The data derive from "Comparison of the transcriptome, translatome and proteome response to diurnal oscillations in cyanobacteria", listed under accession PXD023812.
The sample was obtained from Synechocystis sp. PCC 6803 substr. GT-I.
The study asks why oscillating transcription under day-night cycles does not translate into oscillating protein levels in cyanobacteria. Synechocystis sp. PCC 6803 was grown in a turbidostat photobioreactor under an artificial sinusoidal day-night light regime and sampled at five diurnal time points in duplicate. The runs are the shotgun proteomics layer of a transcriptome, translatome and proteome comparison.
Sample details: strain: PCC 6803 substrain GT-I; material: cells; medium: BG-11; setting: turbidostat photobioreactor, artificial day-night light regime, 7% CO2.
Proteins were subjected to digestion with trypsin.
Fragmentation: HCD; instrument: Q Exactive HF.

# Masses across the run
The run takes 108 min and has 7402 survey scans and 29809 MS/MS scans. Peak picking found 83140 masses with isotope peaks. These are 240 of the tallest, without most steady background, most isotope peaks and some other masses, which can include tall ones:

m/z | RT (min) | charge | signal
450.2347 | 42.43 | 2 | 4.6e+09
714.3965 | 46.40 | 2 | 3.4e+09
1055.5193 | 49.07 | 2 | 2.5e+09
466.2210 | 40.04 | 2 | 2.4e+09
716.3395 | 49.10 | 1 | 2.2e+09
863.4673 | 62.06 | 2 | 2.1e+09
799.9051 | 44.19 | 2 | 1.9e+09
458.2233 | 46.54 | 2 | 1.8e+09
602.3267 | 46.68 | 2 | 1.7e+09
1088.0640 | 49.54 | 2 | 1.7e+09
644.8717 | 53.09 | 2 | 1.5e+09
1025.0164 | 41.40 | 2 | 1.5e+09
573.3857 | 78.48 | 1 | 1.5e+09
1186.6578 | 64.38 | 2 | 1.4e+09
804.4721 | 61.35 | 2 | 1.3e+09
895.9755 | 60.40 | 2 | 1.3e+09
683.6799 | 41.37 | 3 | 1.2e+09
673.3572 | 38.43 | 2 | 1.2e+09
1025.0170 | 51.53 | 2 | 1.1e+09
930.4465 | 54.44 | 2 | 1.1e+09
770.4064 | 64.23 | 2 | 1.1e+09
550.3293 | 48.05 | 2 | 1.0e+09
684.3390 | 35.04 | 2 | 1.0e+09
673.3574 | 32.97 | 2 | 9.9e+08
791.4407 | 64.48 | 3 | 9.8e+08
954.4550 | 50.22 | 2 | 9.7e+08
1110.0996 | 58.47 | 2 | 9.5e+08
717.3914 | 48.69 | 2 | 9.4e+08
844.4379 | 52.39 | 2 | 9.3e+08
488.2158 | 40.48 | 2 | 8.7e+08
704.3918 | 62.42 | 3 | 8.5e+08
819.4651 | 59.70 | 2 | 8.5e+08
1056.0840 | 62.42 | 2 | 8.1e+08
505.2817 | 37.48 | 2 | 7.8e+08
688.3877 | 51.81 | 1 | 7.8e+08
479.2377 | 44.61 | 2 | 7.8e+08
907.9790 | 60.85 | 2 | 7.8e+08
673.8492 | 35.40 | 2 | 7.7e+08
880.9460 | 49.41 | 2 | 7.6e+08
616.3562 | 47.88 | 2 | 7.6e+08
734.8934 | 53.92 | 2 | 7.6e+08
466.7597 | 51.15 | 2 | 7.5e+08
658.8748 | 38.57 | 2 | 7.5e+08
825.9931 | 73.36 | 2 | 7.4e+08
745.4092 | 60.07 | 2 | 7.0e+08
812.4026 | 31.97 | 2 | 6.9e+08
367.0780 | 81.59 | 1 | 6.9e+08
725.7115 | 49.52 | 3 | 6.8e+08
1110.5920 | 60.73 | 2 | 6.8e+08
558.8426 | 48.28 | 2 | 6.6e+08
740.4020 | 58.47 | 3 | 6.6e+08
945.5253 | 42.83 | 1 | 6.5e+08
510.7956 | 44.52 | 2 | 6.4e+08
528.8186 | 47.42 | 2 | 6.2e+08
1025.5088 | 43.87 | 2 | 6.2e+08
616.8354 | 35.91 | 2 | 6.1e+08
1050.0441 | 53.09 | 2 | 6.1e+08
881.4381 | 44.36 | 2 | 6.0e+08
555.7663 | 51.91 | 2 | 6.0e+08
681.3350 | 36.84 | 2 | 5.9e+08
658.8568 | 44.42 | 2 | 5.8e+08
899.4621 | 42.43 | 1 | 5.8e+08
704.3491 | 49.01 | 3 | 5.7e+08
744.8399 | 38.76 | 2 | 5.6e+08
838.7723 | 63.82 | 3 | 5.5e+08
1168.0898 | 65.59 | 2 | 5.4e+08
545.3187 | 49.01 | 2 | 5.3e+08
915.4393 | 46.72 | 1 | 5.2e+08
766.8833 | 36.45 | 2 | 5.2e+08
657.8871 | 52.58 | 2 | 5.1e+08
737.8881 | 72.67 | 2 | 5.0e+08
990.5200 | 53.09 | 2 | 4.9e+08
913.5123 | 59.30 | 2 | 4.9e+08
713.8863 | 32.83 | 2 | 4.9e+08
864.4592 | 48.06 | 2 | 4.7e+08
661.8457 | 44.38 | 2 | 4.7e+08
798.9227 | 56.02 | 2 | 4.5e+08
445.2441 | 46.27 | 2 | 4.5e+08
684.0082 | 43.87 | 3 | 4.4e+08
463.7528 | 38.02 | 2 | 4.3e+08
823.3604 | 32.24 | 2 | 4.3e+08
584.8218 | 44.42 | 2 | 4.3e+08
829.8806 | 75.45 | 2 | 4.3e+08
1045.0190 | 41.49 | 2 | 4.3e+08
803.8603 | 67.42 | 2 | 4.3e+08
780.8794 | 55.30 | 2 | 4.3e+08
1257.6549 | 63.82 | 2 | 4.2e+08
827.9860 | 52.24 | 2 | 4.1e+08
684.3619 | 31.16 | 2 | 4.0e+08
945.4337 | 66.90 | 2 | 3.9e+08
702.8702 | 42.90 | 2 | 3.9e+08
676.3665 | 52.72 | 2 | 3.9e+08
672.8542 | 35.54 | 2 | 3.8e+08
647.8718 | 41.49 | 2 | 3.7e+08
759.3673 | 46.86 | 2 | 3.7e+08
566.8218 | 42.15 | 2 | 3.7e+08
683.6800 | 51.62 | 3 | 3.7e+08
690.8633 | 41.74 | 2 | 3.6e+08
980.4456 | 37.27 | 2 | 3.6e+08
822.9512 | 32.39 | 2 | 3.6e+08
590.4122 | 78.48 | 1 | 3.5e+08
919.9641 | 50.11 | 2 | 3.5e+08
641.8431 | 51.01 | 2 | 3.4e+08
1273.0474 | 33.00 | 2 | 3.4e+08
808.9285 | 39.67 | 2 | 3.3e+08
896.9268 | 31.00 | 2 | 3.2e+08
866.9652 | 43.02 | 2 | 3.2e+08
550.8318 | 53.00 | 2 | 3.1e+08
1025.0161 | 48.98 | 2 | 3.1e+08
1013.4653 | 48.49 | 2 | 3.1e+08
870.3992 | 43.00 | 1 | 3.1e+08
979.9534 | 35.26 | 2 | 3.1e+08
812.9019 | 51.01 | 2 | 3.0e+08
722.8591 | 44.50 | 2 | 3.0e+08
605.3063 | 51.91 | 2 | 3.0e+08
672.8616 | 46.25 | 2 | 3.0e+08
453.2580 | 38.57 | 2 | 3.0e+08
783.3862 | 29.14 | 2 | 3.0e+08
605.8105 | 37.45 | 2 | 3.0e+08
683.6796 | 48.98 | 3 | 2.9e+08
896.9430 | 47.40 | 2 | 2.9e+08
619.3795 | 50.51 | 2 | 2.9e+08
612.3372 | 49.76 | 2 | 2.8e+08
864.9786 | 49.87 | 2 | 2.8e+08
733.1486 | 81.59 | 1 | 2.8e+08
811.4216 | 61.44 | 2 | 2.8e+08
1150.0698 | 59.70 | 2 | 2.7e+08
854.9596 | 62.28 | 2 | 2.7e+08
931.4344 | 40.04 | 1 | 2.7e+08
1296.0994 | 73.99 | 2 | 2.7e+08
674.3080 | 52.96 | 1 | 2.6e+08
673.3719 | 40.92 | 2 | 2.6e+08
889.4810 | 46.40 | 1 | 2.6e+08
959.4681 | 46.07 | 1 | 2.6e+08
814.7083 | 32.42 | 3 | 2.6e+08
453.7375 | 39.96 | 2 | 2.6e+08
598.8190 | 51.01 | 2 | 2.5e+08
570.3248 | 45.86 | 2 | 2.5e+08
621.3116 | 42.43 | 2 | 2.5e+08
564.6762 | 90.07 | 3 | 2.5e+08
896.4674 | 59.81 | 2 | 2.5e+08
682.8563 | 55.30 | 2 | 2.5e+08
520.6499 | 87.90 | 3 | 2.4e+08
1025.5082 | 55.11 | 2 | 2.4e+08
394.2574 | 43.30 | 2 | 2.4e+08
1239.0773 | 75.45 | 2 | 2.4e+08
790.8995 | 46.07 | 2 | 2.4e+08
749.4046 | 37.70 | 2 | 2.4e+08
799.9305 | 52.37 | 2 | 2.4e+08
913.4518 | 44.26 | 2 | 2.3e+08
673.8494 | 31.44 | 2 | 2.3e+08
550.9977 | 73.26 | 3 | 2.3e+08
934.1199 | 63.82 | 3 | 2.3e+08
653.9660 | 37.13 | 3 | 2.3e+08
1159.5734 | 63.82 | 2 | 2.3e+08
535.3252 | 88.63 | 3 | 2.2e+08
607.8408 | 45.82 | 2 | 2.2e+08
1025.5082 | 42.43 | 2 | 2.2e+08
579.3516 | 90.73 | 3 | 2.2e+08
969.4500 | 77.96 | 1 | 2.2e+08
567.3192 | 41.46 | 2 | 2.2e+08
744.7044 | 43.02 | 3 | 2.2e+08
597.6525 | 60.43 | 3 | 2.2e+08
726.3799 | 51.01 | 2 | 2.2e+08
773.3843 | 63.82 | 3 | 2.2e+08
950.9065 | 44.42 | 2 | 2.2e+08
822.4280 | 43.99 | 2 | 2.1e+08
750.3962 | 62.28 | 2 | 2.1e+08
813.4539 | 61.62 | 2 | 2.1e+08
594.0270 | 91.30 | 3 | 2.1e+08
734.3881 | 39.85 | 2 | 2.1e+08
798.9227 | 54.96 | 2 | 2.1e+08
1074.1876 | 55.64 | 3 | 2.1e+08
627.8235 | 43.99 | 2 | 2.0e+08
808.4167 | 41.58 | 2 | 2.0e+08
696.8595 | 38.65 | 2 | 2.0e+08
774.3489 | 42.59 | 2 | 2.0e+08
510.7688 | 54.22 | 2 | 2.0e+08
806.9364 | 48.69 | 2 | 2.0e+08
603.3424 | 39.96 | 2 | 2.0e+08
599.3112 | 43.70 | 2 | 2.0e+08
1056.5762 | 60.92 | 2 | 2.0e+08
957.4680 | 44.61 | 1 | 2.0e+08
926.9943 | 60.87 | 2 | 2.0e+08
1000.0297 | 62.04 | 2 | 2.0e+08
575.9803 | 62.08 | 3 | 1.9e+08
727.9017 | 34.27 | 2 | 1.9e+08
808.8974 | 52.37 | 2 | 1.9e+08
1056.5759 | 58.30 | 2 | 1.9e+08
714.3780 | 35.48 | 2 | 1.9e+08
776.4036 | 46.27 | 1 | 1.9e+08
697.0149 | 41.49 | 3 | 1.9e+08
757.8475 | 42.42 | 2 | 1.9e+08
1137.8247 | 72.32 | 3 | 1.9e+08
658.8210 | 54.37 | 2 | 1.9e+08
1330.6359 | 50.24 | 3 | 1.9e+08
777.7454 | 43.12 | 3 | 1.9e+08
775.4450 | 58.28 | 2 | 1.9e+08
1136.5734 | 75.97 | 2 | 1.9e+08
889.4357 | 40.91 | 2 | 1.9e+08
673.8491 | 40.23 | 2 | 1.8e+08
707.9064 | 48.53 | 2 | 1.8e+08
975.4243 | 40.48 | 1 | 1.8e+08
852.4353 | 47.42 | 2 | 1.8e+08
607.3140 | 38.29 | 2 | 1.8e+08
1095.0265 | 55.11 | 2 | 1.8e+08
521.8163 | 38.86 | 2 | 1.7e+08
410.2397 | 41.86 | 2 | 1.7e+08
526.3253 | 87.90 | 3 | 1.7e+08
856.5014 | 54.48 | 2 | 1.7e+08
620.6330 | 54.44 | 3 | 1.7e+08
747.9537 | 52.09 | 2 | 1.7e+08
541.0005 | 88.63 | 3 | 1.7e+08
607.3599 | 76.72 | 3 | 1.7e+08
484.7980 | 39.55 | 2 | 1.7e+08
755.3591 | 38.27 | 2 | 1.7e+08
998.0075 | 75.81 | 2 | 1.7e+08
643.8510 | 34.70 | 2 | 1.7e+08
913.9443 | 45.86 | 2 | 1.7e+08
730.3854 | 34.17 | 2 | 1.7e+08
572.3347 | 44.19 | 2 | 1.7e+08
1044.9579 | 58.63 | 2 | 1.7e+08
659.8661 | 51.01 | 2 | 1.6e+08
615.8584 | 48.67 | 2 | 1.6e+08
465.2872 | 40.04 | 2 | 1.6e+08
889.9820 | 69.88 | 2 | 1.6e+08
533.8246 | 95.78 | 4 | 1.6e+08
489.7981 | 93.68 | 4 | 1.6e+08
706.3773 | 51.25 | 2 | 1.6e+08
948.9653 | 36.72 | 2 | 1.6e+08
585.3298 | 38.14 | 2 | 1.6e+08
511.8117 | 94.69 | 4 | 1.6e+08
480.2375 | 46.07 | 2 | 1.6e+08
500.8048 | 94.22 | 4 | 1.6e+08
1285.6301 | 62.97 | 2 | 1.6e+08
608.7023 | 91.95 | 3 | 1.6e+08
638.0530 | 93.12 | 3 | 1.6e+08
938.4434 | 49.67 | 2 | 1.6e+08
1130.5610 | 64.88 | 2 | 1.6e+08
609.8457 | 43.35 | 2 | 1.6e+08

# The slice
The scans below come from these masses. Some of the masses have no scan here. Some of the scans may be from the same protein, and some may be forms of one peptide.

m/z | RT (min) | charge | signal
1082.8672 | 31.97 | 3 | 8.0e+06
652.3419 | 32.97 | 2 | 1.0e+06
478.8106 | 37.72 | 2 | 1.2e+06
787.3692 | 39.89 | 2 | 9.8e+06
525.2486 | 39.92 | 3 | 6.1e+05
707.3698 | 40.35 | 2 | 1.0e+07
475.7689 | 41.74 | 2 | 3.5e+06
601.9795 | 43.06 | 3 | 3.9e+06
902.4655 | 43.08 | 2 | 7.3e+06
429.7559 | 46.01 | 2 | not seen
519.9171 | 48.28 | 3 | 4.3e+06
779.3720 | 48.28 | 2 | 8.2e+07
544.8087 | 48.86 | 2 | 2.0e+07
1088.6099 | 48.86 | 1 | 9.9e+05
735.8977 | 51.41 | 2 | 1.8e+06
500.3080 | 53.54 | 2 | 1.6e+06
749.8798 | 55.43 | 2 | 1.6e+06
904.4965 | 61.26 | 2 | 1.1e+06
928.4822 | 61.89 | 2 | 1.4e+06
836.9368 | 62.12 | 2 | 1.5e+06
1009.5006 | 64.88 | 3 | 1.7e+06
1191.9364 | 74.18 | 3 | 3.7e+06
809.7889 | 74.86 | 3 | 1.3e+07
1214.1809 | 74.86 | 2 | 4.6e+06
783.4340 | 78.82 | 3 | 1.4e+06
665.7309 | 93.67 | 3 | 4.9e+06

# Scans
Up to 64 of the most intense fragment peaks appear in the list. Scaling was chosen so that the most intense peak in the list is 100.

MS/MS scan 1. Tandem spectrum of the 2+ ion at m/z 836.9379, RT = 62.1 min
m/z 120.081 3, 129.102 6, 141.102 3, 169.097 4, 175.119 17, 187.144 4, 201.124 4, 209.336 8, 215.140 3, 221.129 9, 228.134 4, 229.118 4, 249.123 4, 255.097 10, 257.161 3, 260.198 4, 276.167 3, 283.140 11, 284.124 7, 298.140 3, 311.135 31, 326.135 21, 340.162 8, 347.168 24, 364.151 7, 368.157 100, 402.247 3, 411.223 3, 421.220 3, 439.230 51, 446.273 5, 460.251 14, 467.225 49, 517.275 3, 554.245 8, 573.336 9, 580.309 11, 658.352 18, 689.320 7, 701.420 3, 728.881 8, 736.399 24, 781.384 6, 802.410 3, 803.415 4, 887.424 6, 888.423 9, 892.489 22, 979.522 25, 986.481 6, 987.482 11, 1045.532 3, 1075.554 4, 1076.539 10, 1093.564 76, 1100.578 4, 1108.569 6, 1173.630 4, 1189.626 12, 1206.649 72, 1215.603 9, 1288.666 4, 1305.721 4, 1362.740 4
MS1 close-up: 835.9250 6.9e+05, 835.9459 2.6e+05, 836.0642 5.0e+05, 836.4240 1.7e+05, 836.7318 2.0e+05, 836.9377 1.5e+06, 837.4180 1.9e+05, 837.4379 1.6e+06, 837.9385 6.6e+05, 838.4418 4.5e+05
Fragment ions: 175.119 y1; 228.134 IN internal; 283.140 a4; 311.135 b4; 340.162 a5; 347.168 y3; 368.157 b5; 439.230 a6; 460.251 y4; 467.225 b6; 573.336 y5; 580.309 b7; 736.399 y6; 781.384 b9; 892.489 y8; 979.522 y9; 1075.554 y10-H2O; 1076.539 y10-NH3; 1093.564 y10; 1189.626 y11-NH3; 1206.649 y11; 1305.721 y12; 1362.740 y13
Proposed sequence: (pyro)-QAGAGVINSGVYLLGDR
Confidence: very high
From: Slr0007 protein (slr0007, Q55668)

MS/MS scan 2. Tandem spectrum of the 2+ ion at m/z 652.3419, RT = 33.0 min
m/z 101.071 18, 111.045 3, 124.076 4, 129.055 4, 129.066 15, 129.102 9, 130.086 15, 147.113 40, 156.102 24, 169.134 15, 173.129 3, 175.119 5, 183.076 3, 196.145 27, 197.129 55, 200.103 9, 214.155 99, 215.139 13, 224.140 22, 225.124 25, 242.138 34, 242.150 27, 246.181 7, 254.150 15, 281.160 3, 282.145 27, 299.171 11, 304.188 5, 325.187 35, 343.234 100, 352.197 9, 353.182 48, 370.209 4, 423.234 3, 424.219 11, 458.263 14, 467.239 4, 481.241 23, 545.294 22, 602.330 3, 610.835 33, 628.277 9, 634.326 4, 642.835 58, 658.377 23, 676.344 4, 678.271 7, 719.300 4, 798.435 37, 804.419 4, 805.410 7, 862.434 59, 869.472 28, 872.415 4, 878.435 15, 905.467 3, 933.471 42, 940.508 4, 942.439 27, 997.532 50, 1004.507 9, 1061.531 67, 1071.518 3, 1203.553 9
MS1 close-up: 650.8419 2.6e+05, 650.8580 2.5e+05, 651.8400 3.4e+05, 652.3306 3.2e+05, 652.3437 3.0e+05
Fragment ions: 101.071 a1; 129.066 GA internal; 129.102 y1-H2O; 130.086 y1-NH3; 147.113 y1; 169.134 PV-CO internal; 197.129 PV internal; 200.103 GAA internal; 214.155 a2; 224.140 b2-H2O; 225.124 b2-NH3; 242.150 b2; 246.181 y2; 281.160 b3-H2O; 282.145 b3-NH3; 299.171 b3; 343.234 y3; 352.197 b4-H2O; 353.182 b4-NH3; 370.209 b4; 423.234 b5-H2O; 424.219 b5-NH3; 458.263 y4; 467.239 y9++; 481.241 b6-NH3; 545.294 y5; 628.277 b7-NH3; 642.835 precursor-H2O++; 658.377 y6; 798.435 y8-CH4SO; 805.410 y7; 862.434 y8; 869.472 y9-CH4SO; 933.471 y9; 940.508 y10-CH4SO; 942.439 b10-H2O; 997.532 y11-CH4SO; 1004.507 y10; 1061.531 y11
Proposed sequence: QLGAAGM(ox)LSDPVK via the M+1 peak
Confidence: very high
From: Glucose-6-phosphate 1-dehydrogenase (zwf, P73411)

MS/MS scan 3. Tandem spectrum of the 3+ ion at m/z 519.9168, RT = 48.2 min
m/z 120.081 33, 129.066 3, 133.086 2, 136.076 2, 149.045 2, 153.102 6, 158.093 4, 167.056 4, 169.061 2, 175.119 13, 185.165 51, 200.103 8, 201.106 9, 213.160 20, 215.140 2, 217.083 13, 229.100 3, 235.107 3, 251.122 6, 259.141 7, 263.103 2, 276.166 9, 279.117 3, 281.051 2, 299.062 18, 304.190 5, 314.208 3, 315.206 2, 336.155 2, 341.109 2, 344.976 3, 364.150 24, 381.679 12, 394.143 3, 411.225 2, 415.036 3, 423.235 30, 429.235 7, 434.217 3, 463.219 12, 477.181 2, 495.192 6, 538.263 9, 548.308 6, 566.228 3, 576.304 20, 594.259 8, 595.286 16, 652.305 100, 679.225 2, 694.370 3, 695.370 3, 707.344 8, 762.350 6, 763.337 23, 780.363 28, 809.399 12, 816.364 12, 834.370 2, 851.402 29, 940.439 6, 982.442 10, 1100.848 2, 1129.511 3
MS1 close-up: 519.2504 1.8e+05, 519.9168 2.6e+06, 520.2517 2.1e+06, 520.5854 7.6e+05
Fragment ions: 120.081 imm. F; 158.093 y1-NH3; 175.119 y1; 185.165 a2; 200.103 AQ internal; 213.160 b2; 215.140 IT internal; 217.083 TD internal; 235.107 DF-CO internal; 251.122 FM-CO internal; 259.141 y2-NH3; 263.103 DF internal; 276.166 y2; 279.117 FM internal; 314.208 b3; 364.150 TDF internal; 381.679 y7-H2O++; 394.143 DFM internal; 411.225 b4-H2O; 423.235 y3; 429.235 b4; 495.192 TDFM internal; 538.263 y4; 548.308 a5; 576.304 b5; 595.286 y5; 652.305 y6; 707.344 b6; 762.350 y7-H2O; 763.337 y7-NH3; 780.363 y7; 834.370 y8-NH3; 851.402 y8; 982.442 y9; 1129.511 y10
Proposed sequence: VITDFMAQGGDFTR
Confidence: very high
From: Peptidyl-prolyl cis-trans isomerase slr1251 (slr1251, P73789)

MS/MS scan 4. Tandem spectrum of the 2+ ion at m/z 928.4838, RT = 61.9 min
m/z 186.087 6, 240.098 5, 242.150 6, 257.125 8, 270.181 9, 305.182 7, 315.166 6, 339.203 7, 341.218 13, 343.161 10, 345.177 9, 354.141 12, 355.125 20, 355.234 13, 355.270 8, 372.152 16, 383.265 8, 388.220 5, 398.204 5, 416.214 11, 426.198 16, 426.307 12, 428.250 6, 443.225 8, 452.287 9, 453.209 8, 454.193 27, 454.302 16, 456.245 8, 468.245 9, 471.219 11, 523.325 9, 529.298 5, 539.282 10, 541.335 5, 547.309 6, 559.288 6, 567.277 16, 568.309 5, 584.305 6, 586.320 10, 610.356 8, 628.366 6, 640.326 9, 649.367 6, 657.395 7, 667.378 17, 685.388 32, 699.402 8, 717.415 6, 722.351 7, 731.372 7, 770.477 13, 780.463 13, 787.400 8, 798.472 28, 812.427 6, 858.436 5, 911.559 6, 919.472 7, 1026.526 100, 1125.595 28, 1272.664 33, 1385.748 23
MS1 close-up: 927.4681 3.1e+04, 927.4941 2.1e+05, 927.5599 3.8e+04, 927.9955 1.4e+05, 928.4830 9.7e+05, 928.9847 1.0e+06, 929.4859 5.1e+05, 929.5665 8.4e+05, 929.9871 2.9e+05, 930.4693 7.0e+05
Fragment ions: 186.087 b2; 240.098 b3-NH3; 257.125 b3; 305.182 y3; 339.203 VPAA internal; 343.161 GADV internal; 354.141 b4-H2O; 355.125 b4-NH3; 372.152 b4; 443.225 a5; 453.209 b5-H2O; 454.193 b5-NH3; 468.245 y4; 471.219 b5; 539.282 y5; 559.288 PAAFTA internal; 567.277 b6-NH3; 584.305 b6; 640.326 y6; 731.372 b7; 787.400 y7; 812.427 b8-H2O; 858.436 y8; 919.472 precursor-H2O++; 1026.526 y10; 1125.595 y11; 1272.664 y12; 1385.748 y13
Proposed sequence: QGADVLFVPAAFTAYTGK
Confidence: very high
From: Deaminated glutathione amidase (sll0601, P55175)

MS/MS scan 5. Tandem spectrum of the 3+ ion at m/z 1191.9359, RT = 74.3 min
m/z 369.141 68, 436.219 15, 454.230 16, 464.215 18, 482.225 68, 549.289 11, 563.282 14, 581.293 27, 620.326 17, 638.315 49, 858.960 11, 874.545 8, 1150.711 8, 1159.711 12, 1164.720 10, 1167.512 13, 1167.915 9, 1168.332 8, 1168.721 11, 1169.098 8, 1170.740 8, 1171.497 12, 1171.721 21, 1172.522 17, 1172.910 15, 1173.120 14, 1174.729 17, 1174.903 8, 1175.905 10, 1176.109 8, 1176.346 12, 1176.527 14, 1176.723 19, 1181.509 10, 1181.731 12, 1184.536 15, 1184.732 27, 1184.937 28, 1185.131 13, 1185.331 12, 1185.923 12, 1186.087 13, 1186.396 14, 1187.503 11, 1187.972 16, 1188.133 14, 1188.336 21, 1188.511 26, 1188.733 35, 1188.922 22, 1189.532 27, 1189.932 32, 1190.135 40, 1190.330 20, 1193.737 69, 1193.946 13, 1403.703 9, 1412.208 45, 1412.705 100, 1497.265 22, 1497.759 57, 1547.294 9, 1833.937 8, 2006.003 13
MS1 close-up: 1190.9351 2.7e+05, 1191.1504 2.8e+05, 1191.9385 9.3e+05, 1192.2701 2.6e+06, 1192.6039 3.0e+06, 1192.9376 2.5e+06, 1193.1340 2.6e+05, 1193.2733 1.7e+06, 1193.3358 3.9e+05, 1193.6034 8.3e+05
Fragment ions: 369.141 b4; 454.230 a5; 464.215 b5-H2O; 482.225 b5; 549.289 y5; 563.282 b6-H2O; 581.293 b6; 620.326 y6; 638.315 b7; 1403.703 y26-NH3++; 1412.208 y26++; 1412.705 y26++ isotope; 1497.265 y28++; 1497.759 y28++ isotope; 1833.937 y17
Proposed sequence: (pyro)-QGAELVGLPENFAFLGNETEKLEQATAIATATEK
Confidence: low
From: Deaminated glutathione amidase (sll0601, P55175), if the peptide is right

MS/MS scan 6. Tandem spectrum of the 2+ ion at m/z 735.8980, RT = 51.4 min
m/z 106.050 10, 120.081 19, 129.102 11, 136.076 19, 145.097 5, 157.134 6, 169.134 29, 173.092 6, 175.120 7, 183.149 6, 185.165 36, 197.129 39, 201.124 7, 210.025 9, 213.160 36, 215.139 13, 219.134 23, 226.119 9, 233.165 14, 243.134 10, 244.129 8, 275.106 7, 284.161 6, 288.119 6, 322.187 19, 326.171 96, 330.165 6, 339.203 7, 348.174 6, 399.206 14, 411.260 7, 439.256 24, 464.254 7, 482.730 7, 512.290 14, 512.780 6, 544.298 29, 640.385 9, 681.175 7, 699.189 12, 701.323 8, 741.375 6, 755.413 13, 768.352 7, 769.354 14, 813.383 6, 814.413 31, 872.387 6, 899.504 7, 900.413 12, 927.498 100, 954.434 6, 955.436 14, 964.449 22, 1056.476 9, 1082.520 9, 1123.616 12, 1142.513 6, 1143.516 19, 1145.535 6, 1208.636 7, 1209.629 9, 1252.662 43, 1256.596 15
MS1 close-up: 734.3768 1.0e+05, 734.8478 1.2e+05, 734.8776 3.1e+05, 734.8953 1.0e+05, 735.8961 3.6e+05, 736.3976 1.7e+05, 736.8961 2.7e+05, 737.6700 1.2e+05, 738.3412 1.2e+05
Fragment ions: 106.050 y1; 145.097 a2; 173.092 b2; 201.124 y2-H2O; 219.134 y2; 288.119 b3; 326.171 PVE internal; 330.165 y3-H2O; 348.174 y3; 399.206 PGMI internal; 439.256 IPVE internal; 464.254 b9++; 512.290 PGMII internal; 512.780 b10++; 544.298 y5; 701.323 b7; 814.413 b8; 899.504 a9; 927.498 b9; 1123.616 b11; 1252.662 b12
Proposed sequence: TADKPGMIIPVEIS
Confidence: very high
From: Large ribosomal subunit protein uL11 (rplK, P36237)

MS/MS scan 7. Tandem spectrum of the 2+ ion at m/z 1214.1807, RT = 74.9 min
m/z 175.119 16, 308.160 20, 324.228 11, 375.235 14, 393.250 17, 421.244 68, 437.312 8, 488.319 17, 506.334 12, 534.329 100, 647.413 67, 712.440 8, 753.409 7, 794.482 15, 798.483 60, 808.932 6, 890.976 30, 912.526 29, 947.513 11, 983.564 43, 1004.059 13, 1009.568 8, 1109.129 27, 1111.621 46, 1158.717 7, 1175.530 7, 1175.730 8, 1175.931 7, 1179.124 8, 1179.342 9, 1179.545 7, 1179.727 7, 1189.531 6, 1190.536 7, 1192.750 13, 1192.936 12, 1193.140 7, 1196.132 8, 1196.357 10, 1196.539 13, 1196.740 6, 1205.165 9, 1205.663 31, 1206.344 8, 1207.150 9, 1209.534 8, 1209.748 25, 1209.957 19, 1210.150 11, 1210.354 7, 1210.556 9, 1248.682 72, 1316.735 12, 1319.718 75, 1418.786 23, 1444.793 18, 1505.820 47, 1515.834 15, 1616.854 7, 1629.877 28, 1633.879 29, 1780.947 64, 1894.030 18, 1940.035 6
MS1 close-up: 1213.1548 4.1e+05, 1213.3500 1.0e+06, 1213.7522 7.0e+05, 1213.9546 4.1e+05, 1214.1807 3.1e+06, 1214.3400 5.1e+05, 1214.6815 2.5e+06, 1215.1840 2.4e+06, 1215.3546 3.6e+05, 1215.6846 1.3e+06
Fragment ions: 175.119 y1; 308.160 b3; 324.228 PLL internal; 375.235 y3; 393.250 a4; 421.244 b4; 437.312 PLLI internal; 488.319 y4; 506.334 a5; 534.329 b5; 647.413 b6; 712.440 PLLIFQ internal; 753.409 y14++; 794.482 b7; 798.483 y7; 808.932 y15-NH3++; 890.976 y16++; 912.526 y8; 947.513 y17++; 983.564 y9; 1004.059 y18++; 1009.568 b9; 1109.129 y20++; 1111.621 y10; 1205.165 precursor-H2O++; 1205.663 precursor-NH3++; 1248.682 y11; 1316.735 b12; 1319.718 y12; 1418.786 y13; 1444.793 b13; 1505.820 y14; 1515.834 b14; 1616.854 y15-NH3; 1629.877 b15; 1633.879 y15; 1780.947 y16; 1894.030 y17; 1940.035 b18
Proposed sequence: (pyro)-QVPLLIFQSVAHQANPNVLSLR
Confidence: very high
From: Glucose-6-phosphate 1-dehydrogenase (zwf, P73411)

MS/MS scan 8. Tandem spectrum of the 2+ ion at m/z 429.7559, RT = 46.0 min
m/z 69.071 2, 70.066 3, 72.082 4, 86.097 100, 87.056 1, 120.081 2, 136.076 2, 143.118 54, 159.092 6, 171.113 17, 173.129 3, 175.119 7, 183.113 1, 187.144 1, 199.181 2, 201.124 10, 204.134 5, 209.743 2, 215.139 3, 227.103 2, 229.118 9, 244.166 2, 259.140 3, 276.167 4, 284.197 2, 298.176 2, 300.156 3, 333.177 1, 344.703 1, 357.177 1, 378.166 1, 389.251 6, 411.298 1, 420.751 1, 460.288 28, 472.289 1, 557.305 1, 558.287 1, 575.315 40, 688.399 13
Fragment ions: 86.097 imm. L/I; 143.118 a2; 171.113 b2; 175.119 y1; 187.144 LT-CO internal; 201.124 ID-CO internal; 215.139 LT internal; 229.118 ID internal; 259.140 y2-NH3; 276.167 y2; 284.197 b3; 300.156 IDA internal; 344.703 y6++; 389.251 y3; 420.751 precursor-H2O++; 460.288 y4; 557.305 y5-H2O; 558.287 y5-NH3; 575.315 y5; 688.399 y6
Proposed sequence: GLIDALTR
Confidence: very high
From: Slr6110 protein (slr6110, Q6YRP4)

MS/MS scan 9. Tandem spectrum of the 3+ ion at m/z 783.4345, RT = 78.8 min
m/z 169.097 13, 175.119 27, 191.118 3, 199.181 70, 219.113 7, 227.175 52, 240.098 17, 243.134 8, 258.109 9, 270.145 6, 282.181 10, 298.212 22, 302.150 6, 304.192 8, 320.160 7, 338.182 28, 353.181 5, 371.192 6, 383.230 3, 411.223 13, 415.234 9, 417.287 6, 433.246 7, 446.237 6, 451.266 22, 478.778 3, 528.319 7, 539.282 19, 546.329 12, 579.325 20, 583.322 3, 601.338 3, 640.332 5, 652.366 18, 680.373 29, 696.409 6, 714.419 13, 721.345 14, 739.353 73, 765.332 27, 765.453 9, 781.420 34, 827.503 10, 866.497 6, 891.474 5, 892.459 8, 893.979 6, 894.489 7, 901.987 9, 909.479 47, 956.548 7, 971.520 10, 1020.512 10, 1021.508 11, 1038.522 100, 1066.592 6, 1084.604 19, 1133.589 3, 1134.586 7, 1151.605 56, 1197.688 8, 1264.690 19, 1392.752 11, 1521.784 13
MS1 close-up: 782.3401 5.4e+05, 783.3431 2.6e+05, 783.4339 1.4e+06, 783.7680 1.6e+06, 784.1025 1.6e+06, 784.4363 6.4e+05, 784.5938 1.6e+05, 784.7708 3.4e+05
Fragment ions: 169.097 PA internal; 175.119 y1; 191.118 AF-CO internal; 199.181 a2; 219.113 AF internal; 227.175 b2; 240.098 EQ-H2O internal; 243.134 IE internal; 258.109 EQ internal; 270.145 TPA internal; 282.181 PAI internal; 298.212 b3; 302.150 AFT-H2O internal; 320.160 AFT internal; 338.182 y2; 353.181 IEQ-H2O internal; 371.192 IEQ internal; 383.230 TPAI internal; 411.223 PAIE internal; 433.246 IAFT internal; 446.237 y7-H2O++; 451.266 y3; 528.319 b5-H2O; 539.282 PAIEQ internal; 546.329 b5; 579.325 y4; 652.366 PAIEQL internal; 680.373 y5; 696.409 b7-H2O; 714.419 b7; 781.420 y6; 827.503 b8; 891.474 y7-H2O; 892.459 y7-NH3; 901.987 y15++; 909.479 y7; 956.548 b9; 1020.512 y8-H2O; 1021.508 y8-H2O isotope; 1038.522 y8; 1066.592 b10-H2O; 1084.604 b10; 1133.589 y9-H2O; 1134.586 y9-NH3; 1151.605 y9; 1197.688 b11; 1264.690 y10; 1392.752 y11; 1521.784 y12
Proposed sequence: IIAFTPAIEQLIEQTTQLYR
Confidence: very high
From: Slr0023 protein (slr0023, Q55441)

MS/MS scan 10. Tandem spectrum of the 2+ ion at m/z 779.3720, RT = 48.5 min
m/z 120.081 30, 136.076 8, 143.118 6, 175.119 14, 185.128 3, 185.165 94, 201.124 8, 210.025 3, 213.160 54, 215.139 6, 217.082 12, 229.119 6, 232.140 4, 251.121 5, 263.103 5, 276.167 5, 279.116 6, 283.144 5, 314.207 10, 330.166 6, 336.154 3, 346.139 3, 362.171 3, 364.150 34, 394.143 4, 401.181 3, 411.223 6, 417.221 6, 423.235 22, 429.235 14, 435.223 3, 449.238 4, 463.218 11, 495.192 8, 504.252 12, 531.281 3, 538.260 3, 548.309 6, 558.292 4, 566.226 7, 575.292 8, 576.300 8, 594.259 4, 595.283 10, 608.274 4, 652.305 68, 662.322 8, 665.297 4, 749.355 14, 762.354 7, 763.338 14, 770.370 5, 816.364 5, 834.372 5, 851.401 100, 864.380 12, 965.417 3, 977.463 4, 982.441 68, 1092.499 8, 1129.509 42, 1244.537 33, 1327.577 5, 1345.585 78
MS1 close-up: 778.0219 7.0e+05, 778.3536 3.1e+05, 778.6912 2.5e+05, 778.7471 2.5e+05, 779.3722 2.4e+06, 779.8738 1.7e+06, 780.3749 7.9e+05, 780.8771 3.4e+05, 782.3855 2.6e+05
The same neutral mass as scan 3, at another charge and at about the same time. Recurring here: that scan's y2, y3, y4, y5, y6, y8, y9 and y10.
Fragment ions: 120.081 imm. F; 175.119 y1; 185.165 a2; 213.160 b2; 215.139 IT internal; 217.082 TD internal; 251.121 FM-CO internal; 263.103 DF internal; 276.167 y2; 279.116 FM internal; 314.207 b3; 330.166 ITD internal; 346.139 TDF-H2O internal; 364.150 TDF internal; 394.143 DFM internal; 411.223 b4-H2O; 423.235 y3; 429.235 b4; 495.192 TDFM internal; 538.260 y4; 548.309 a5; 558.292 b5-H2O; 576.300 b5; 595.283 y5; 652.305 y6; 762.354 y7-H2O; 763.338 y7-NH3; 770.370 precursor-H2O++; 834.372 y8-NH3; 851.401 y8; 965.417 y9-NH3; 982.441 y9; 1129.509 y10; 1244.537 y11; 1327.577 y12-H2O; 1345.585 y12
Proposed sequence: VITDFMAQGGDFTR
Confidence: very high
From: Peptidyl-prolyl cis-trans isomerase slr1251 (slr1251, P73789)

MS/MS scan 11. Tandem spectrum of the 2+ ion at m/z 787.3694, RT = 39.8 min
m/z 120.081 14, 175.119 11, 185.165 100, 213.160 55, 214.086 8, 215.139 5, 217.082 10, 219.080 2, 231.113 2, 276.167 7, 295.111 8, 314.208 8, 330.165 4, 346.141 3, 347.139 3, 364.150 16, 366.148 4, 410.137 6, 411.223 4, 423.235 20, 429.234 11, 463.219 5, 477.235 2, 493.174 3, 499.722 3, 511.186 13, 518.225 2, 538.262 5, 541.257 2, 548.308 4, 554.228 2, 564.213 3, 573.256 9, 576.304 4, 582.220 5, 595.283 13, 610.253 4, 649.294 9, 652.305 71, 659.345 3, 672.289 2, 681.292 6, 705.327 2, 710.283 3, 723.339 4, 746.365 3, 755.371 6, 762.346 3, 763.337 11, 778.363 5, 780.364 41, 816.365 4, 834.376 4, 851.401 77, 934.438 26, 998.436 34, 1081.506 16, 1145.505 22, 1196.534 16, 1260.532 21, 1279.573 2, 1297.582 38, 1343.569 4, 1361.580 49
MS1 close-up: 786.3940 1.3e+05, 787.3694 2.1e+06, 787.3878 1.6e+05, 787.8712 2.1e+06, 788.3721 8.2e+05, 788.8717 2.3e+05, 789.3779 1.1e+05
Relative to scan 10, the neutral mass is about 15.99 Da heavier. Shared peaks include that scan's b5, y1, y2, y3, y4, y5, y6 and y8. Moved by the same mass: that scan's y9 to 998.436, y10 to 1145.505, y11 to 1260.532, y12 to 1361.580.
Fragment ions: 120.081 imm. F; 175.119 y1; 185.165 a2; 213.160 b2; 215.139 IT internal; 217.082 TD internal; 219.080 M(ox)A internal; 276.167 y2; 295.111 FM(ox) internal; 314.208 b3; 330.165 ITD internal; 346.141 TDF-H2O internal; 347.139 M(ox)AQ internal; 364.150 TDF internal; 366.148 FM(ox)A internal; 410.137 DFM(ox) internal; 411.223 b4-H2O; 423.235 y3; 429.234 b4; 477.235 ITDF internal; 499.722 y9++; 511.186 TDFM(ox) internal; 538.262 y4; 541.257 y10-CH4SO++; 548.308 a5; 573.256 y10++; 576.304 b5; 595.283 y5; 649.294 y12-CH4SO++; 652.305 y6; 659.345 b6-CH4SO; 672.289 y12-H2O++; 681.292 y12++; 705.327 b6-H2O; 723.339 b6; 755.371 precursor-CH4SO++; 762.346 y7-H2O; 763.337 y7-NH3; 778.363 precursor-H2O++; 780.364 y7; 834.376 y8-NH3; 851.401 y8; 934.438 y9-CH4SO; 998.436 y9; 1081.506 y10-CH4SO; 1145.505 y10; 1196.534 y11-CH4SO; 1260.532 y11; 1297.582 y12-CH4SO; 1343.569 y12-H2O; 1361.580 y12
Proposed sequence: VITDFM(ox)AQGGDFTR
Confidence: very high
From: Peptidyl-prolyl cis-trans isomerase slr1251 (slr1251, P73789)

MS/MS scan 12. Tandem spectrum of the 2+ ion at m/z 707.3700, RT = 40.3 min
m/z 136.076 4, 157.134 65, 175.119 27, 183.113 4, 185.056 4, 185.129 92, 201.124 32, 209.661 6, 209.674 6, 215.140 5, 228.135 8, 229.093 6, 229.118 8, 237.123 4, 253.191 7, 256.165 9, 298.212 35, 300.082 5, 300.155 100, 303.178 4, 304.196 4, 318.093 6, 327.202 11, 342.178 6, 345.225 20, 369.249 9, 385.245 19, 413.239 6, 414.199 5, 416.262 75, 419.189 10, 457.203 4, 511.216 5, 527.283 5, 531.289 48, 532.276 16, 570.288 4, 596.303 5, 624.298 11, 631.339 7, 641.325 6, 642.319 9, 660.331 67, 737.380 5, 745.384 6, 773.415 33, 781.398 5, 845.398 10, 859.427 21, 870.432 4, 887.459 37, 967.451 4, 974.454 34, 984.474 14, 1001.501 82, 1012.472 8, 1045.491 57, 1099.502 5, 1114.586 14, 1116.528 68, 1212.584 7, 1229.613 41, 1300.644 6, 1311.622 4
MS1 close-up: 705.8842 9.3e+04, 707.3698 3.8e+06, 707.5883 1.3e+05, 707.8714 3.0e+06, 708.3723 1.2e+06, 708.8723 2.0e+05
Fragment ions: 157.134 a2; 175.119 y1; 185.129 b2; 201.124 DI-CO internal; 228.135 IN internal; 229.093 NN internal; 229.118 DI internal; 300.155 b3; 342.178 INN internal; 345.225 y3; 385.245 a4; 413.239 b4; 414.199 ADIN internal; 416.262 y4; 457.203 DINN internal; 527.283 b5; 531.289 y5; 624.298 b6-NH3; 641.325 b6; 642.319 y6-H2O; 660.331 y6; 737.380 b7-NH3; 773.415 y7; 870.432 y8-NH3; 887.459 y8; 984.474 y9-NH3; 1001.501 y9; 1114.586 y10; 1212.584 y11-NH3; 1229.613 y11; 1300.644 y12
Proposed sequence: LADINNLEN(deam)AGIR
Confidence: very high
From: Glucose-6-phosphate 1-dehydrogenase (zwf, P73411)

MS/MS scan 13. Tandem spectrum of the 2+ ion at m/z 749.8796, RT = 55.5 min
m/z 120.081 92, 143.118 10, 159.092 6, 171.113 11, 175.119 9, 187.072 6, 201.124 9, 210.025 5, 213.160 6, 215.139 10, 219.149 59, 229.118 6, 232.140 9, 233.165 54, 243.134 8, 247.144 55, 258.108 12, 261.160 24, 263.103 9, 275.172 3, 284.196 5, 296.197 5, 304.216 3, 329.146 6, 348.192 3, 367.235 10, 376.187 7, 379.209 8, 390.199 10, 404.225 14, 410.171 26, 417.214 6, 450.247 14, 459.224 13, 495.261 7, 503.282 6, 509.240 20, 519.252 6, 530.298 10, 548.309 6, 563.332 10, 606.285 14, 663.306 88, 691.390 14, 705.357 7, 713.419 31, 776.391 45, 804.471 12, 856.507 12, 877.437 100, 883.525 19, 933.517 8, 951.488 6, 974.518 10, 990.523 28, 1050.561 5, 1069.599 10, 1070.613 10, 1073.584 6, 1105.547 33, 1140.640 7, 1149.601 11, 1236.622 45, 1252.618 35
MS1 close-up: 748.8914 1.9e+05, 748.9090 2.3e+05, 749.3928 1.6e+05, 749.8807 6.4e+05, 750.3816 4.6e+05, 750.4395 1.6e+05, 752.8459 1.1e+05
Fragment ions: 120.081 imm. F; 143.118 IG-CO internal; 171.113 IG internal; 175.119 y1; 201.124 DI-CO internal; 215.139 IT internal; 219.149 a2; 229.118 DI internal; 232.140 y2; 247.144 b2; 263.103 FD internal; 376.187 FDI internal; 404.225 y4; 410.171 FFD internal; 509.240 b4; 519.252 y5; 606.285 y6; 663.306 y7; 705.357 b6-H2O; 776.391 y8; 877.437 y9; 990.523 y10; 1105.547 y11; 1252.618 y12
Proposed sequence: VFFDITIGSDTAGR
Confidence: very high
From: Peptidyl-prolyl cis-trans isomerase slr1251 (slr1251, P73789)

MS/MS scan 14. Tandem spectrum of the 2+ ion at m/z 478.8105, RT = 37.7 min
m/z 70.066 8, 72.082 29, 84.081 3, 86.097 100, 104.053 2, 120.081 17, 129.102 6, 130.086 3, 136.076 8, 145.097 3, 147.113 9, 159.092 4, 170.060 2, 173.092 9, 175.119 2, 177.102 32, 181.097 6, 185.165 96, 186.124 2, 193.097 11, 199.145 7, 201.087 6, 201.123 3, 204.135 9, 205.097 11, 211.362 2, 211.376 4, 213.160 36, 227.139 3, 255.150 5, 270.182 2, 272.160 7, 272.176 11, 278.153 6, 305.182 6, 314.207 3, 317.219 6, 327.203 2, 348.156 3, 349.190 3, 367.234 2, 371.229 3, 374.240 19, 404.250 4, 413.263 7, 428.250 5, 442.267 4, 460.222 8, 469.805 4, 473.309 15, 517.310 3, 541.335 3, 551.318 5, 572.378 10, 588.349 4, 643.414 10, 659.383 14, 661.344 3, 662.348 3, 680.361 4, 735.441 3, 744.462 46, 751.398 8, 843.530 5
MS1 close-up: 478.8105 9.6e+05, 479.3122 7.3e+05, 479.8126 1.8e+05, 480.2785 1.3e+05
Fragment ions: 72.082 imm. V; 84.081 imm. K-NH3; 86.097 imm. L/I; 129.102 y1-H2O; 130.086 y1-NH3; 145.097 TA-CO internal; 147.113 y1; 173.092 TA internal; 185.165 a2; 186.124 y2-H2O; 199.145 VV internal; 201.123 VT internal; 204.135 y2; 213.160 b2; 270.182 AVV internal; 272.160 VTA internal; 314.207 b3; 317.219 y3; 327.203 AVVG internal; 367.234 b4-H2O; 371.229 VTAV internal; 374.240 y4; 413.263 y9-H2O++; 469.805 precursor-H2O++; 473.309 y5; 572.378 y6; 643.414 y7; 744.462 y8; 843.530 y9
Proposed sequence: IVTAVVGLGK
Confidence: very high
From: Slr6110 protein (slr6110, Q6YRP4)

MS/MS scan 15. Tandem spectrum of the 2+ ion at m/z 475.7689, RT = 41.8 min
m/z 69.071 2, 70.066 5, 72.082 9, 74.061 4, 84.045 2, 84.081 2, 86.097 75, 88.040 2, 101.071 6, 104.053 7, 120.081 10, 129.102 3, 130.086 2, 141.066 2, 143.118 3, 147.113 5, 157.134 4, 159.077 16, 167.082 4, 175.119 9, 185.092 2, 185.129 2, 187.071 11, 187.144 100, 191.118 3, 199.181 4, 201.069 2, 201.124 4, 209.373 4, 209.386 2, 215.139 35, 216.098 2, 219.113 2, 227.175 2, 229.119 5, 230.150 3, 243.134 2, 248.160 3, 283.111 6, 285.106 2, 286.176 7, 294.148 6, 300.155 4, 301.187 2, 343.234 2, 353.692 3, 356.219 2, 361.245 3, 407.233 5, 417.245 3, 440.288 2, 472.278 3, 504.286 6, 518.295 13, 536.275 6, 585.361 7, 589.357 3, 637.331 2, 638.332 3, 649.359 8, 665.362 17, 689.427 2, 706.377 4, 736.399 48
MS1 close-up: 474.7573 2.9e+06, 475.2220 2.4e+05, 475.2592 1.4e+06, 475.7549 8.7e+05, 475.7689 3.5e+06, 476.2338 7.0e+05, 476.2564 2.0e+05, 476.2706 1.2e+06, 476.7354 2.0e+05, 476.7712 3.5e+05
Fragment ions: 74.061 a1; 84.045 imm. E-H2O; 86.097 imm. L/I; 120.081 imm. F; 157.134 LA-CO internal; 175.119 y1; 185.129 LA internal; 187.144 a2; 191.118 AF-CO internal; 215.139 b2; 219.113 AF internal; 243.134 LE internal; 286.176 b3; 417.245 y3; 518.295 y4; 665.362 y5; 736.399 y6
Proposed sequence: TLAFTLER
Confidence: very high
From: histidine kinase (sll0043, Q55443)
Another precursor seems to contribute: DAILELM(ox)K (2+, m/z 474.76): 147.113 y1; 187.071 b2; 294.148 y2; 300.155 b3; 407.233 y3; 536.275 y4; 649.359 y5

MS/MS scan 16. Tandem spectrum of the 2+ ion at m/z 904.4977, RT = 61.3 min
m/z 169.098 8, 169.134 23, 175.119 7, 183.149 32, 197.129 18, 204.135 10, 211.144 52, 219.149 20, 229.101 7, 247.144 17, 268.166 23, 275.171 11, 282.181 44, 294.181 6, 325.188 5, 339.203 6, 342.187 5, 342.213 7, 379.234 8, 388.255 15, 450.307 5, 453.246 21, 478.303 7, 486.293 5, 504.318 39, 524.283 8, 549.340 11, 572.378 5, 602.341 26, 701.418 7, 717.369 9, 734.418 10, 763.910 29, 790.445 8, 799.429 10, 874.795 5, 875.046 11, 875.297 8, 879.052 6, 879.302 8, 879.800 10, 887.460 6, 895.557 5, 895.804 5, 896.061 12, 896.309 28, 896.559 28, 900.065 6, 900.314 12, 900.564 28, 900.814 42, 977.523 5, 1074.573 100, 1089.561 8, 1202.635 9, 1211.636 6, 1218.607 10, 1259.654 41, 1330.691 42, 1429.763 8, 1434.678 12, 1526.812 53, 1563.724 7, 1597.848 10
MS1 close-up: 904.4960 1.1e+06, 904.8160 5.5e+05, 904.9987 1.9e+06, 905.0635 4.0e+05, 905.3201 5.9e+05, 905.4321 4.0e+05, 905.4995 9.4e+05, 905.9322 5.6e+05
Fragment ions: 169.098 AP internal; 169.134 PV-CO internal; 175.119 y1; 183.149 a2; 197.129 PV internal; 211.144 b2; 268.166 APV internal; 282.181 b3; 325.188 PVAG internal; 339.203 APVA internal; 379.234 b4; 450.307 a5; 453.246 PVAGQ internal; 478.303 b5; 549.340 b6; 602.341 y4; 717.369 y5; 734.418 b8; 763.910 y13++; 799.429 y14++; 977.523 y7; 1074.573 y8; 1202.635 y9; 1259.654 y10; 1330.691 y11; 1429.763 y12; 1526.812 y13; 1597.848 y14
Proposed sequence: PLAPVAGQPFLDWQLR
Confidence: very high
From: Slr0007 protein (slr0007, Q55668)

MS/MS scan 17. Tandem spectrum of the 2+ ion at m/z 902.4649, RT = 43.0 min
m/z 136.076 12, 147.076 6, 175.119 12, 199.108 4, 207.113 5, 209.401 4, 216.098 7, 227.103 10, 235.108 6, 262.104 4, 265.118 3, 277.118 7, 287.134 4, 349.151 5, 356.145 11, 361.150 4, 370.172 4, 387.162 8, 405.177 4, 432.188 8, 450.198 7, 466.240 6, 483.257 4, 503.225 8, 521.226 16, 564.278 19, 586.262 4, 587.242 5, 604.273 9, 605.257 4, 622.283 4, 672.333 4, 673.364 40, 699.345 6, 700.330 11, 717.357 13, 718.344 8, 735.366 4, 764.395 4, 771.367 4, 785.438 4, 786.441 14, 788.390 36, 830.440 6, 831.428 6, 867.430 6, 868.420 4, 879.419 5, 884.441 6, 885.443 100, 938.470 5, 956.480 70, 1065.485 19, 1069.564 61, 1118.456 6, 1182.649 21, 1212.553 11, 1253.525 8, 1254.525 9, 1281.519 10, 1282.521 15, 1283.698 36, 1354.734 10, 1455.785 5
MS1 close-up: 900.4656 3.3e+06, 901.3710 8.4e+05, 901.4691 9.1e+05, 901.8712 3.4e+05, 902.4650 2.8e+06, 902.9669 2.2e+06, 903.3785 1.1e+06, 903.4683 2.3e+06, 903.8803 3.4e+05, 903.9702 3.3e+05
Fragment ions: 136.076 imm. Y; 175.119 y1; 207.113 a2; 216.098 NT internal; 235.108 b2; 287.134 NTA internal; 349.151 b3; 432.188 b4-H2O; 450.198 b4; 503.225 b5-H2O; 604.273 b6-H2O; 605.257 b6-NH3; 622.283 b6; 673.364 y6; 717.357 b7-H2O; 718.344 b7-NH3; 735.366 b7; 771.367 y7-NH3; 788.390 y7; 830.440 b8-H2O; 831.428 b8-NH3; 867.430 y8-H2O; 868.420 y8-NH3; 885.443 y8; 938.470 y9-H2O; 956.480 y9; 1069.564 y10; 1182.649 y11; 1283.698 y12; 1354.734 y13; 1455.785 y14
Proposed sequence: AYNTATLIAPN(deam)GQELAR
Confidence: very high
From: Deaminated glutathione amidase (sll0601, P55175)

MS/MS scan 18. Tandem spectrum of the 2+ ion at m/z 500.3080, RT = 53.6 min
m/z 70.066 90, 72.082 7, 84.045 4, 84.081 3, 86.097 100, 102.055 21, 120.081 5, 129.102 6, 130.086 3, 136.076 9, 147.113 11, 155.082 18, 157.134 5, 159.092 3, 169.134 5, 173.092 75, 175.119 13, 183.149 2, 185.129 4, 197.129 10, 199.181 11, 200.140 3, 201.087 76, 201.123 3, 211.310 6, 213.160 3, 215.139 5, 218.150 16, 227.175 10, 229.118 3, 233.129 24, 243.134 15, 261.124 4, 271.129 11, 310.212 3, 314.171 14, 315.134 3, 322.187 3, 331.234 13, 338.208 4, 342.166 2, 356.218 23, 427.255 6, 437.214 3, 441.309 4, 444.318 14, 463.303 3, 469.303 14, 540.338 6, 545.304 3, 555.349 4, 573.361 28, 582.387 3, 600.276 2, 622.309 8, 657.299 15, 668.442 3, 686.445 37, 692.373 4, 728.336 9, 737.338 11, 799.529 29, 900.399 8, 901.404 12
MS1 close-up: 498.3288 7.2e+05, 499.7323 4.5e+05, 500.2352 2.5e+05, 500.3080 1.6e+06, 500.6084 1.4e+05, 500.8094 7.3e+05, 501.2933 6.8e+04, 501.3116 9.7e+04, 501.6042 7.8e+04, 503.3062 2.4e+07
Fragment ions: 84.045 imm. E-H2O; 84.081 imm. K-NH3; 86.097 imm. L/I; 102.055 imm. E; 129.102 y1-H2O; 130.086 y1-NH3; 147.113 y1; 157.134 LA-CO internal; 173.092 a2; 185.129 LA internal; 199.181 LL-CO internal; 200.140 y2-H2O; 201.087 b2; 201.123 y2-NH3; 215.139 EL-CO internal; 218.150 y2; 227.175 LL internal; 243.134 EL internal; 314.171 b3; 331.234 y3; 338.208 ELL-H2O internal; 356.218 ELL internal; 427.255 b4; 444.318 y4; 469.303 LLEL internal; 555.349 y5-H2O; 573.361 y5; 686.445 y6; 799.529 y7
Proposed sequence: AELLELLAK
Confidence: very high
From: Slr6110 protein (slr6110, Q6YRP4)

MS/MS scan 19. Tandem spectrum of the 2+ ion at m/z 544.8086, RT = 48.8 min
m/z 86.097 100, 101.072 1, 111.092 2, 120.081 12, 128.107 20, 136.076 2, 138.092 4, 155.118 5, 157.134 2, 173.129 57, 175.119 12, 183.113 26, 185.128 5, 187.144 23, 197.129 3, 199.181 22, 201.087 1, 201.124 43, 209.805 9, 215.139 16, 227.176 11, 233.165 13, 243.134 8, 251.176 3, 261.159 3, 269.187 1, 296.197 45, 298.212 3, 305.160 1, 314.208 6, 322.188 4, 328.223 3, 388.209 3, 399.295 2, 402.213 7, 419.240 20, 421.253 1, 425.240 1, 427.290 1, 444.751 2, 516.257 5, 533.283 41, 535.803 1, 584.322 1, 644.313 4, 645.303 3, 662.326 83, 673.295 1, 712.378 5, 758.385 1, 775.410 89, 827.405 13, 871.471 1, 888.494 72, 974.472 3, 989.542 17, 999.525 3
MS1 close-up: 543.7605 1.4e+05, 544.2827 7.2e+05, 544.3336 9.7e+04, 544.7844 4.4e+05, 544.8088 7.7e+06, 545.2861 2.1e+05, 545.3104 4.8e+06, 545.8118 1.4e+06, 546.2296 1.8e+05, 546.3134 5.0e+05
Fragment ions: 86.097 imm. L/I; 120.081 imm. F; 173.129 a2; 175.119 y1; 183.113 b2-H2O; 187.144 TL-CO internal; 197.129 TL-H2O internal; 199.181 LL-CO internal; 201.124 b2; 215.139 TL internal; 227.176 LL internal; 243.134 LE internal; 296.197 b3-H2O; 305.160 y2-NH3; 314.208 b3; 322.188 y2; 328.223 TLL internal; 388.209 y6++; 399.295 a4; 402.213 y3-NH3; 419.240 y3; 427.290 b4; 444.751 y7++; 516.257 y4-NH3; 533.283 y4; 535.803 precursor-H2O++; 644.313 y5-H2O; 645.303 y5-NH3; 662.326 y5; 758.385 y6-NH3; 775.410 y6; 871.471 y7-NH3; 888.494 y7; 989.542 y8
Proposed sequence: VTLLENPFR
Confidence: very high
From: Glucose-6-phosphate 1-dehydrogenase (zwf, P73411)

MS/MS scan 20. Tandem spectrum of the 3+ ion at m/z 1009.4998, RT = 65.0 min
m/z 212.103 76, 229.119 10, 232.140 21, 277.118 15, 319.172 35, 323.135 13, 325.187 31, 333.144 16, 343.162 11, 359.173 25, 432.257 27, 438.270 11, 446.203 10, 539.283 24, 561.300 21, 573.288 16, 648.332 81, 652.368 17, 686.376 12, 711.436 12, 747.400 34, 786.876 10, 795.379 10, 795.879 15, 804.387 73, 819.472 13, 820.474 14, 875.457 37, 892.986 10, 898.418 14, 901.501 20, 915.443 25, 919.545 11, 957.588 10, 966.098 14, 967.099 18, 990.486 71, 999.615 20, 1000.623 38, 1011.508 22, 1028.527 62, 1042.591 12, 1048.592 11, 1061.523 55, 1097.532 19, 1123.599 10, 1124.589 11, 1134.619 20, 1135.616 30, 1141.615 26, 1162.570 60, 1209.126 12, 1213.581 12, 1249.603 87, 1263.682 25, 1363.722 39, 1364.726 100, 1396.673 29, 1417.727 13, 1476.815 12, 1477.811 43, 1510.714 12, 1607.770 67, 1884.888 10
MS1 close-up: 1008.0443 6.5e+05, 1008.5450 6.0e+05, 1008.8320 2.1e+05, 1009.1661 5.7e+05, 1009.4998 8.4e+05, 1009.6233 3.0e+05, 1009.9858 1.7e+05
Fragment ions: 212.103 PN internal; 229.119 ID internal; 232.140 y2; 277.118 FE internal; 319.172 y3; 343.162 IDN internal; 359.173 PNF internal; 432.257 y4; 446.203 PNFS internal; 561.300 y5; 573.288 b5; 648.332 y6; 686.376 b6; 747.400 y7; 795.379 y15-H2O++; 795.879 y15-NH3++; 804.387 y15++; 875.457 y8; 898.418 b8-NH3; 915.443 b8; 990.486 y9; 1011.508 b9-NH3; 1028.527 b9; 1061.523 y10; 1123.599 b10-H2O; 1124.589 b10-NH3; 1141.615 b10; 1162.570 y11; 1249.603 y12; 1396.673 y13; 1417.727 b12; 1510.714 y14; 1607.770 y15
Proposed sequence: LTTEQIDNLIFEPNFSTADQVSELSGR via the M+2 peak
Confidence: very high
From: histidine kinase (sll0043, Q55443)

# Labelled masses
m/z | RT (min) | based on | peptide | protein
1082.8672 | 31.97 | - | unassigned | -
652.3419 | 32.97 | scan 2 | QLGAAGM(ox)LSDPVK via the M+1 peak | zwf
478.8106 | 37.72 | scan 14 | IVTAVVGLGK | Slr6110 protein (Q6YRP4)
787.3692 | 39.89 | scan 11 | VITDFM(ox)AQGGDFTR | slr1251
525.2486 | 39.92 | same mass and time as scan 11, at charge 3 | VITDFM(ox)AQGGDFTR | slr1251
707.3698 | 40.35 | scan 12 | LADINNLEN(deam)AGIR | zwf
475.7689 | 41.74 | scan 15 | TLAFTLER | histidine kinase (Q55443)
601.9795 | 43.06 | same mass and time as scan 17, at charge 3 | AYNTATLIAPN(deam)GQELAR | sll0601
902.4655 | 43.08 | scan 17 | AYNTATLIAPN(deam)GQELAR | sll0601
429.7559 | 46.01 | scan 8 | GLIDALTR | Slr6110 protein (Q6YRP4)
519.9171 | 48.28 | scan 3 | VITDFMAQGGDFTR | slr1251
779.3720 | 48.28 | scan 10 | VITDFMAQGGDFTR | slr1251
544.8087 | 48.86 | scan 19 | VTLLENPFR | zwf
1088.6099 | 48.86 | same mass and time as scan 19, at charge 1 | VTLLENPFR | zwf
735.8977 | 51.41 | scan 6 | TADKPGMIIPVEIS | rplK
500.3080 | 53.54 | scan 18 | AELLELLAK | Slr6110 protein (Q6YRP4)
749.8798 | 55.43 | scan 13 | VFFDITIGSDTAGR | slr1251
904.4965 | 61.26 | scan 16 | PLAPVAGQPFLDWQLR | Slr0007 protein (Q55668)
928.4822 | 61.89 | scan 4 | QGADVLFVPAAFTAYTGK | sll0601
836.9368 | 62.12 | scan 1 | (pyro)-QAGAGVINSGVYLLGDR | Slr0007 protein (Q55668)
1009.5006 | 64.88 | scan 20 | LTTEQIDNLIFEPNFSTADQVSELSGR via the M+2 peak | histidine kinase (Q55443)
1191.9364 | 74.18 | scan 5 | (pyro)-QGAELVGLPENFAFLGNETEKLEQATAIATATEK (uncertain) | sll0601, if the peptide is right
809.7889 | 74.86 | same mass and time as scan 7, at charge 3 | (pyro)-QVPLLIFQSVAHQANPNVLSLR | zwf
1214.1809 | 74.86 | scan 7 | (pyro)-QVPLLIFQSVAHQANPNVLSLR | zwf
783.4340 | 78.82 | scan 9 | IIAFTPAIEQLIEQTTQLYR | Slr0023 protein (Q55441)
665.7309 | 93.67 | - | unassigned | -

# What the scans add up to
- Scans 1 and 16: 2 peptides of Slr0007 protein (slr0007, Q55668). These scans cover residues 31-46 and 170-186 of its 253 residues.
- Scans 2, 7, 12 and 19: 4 peptides of Glucose-6-phosphate 1-dehydrogenase (zwf, P73411). These scans cover residues 2-10, 148-160, 293-305 and 374-395 of its 509 residues.
- Scans 3, 10, 11 and 13: 2 peptides of Peptidyl-prolyl cis-trans isomerase slr1251 (slr1251, P73789). These scans cover residues 5-18 and 62-75 of its 171 residues.
- Scans 4 and 17: 2 peptides of Deaminated glutathione amidase (sll0601, P55175). These scans cover residues 96-112 and 173-190 of its 272 residues. Scan 5 may belong here too.
- Scans 8, 14 and 18: 3 peptides of Slr6110 protein (slr6110, Q6YRP4). These scans cover residues 135-143, 218-225 and 350-359 of its 416 residues.
- Scans 15 and 20: 2 peptides of histidine kinase (sll0043, Q55443). These scans cover residues 1032-1058 and 1289-1296 of its 1402 residues.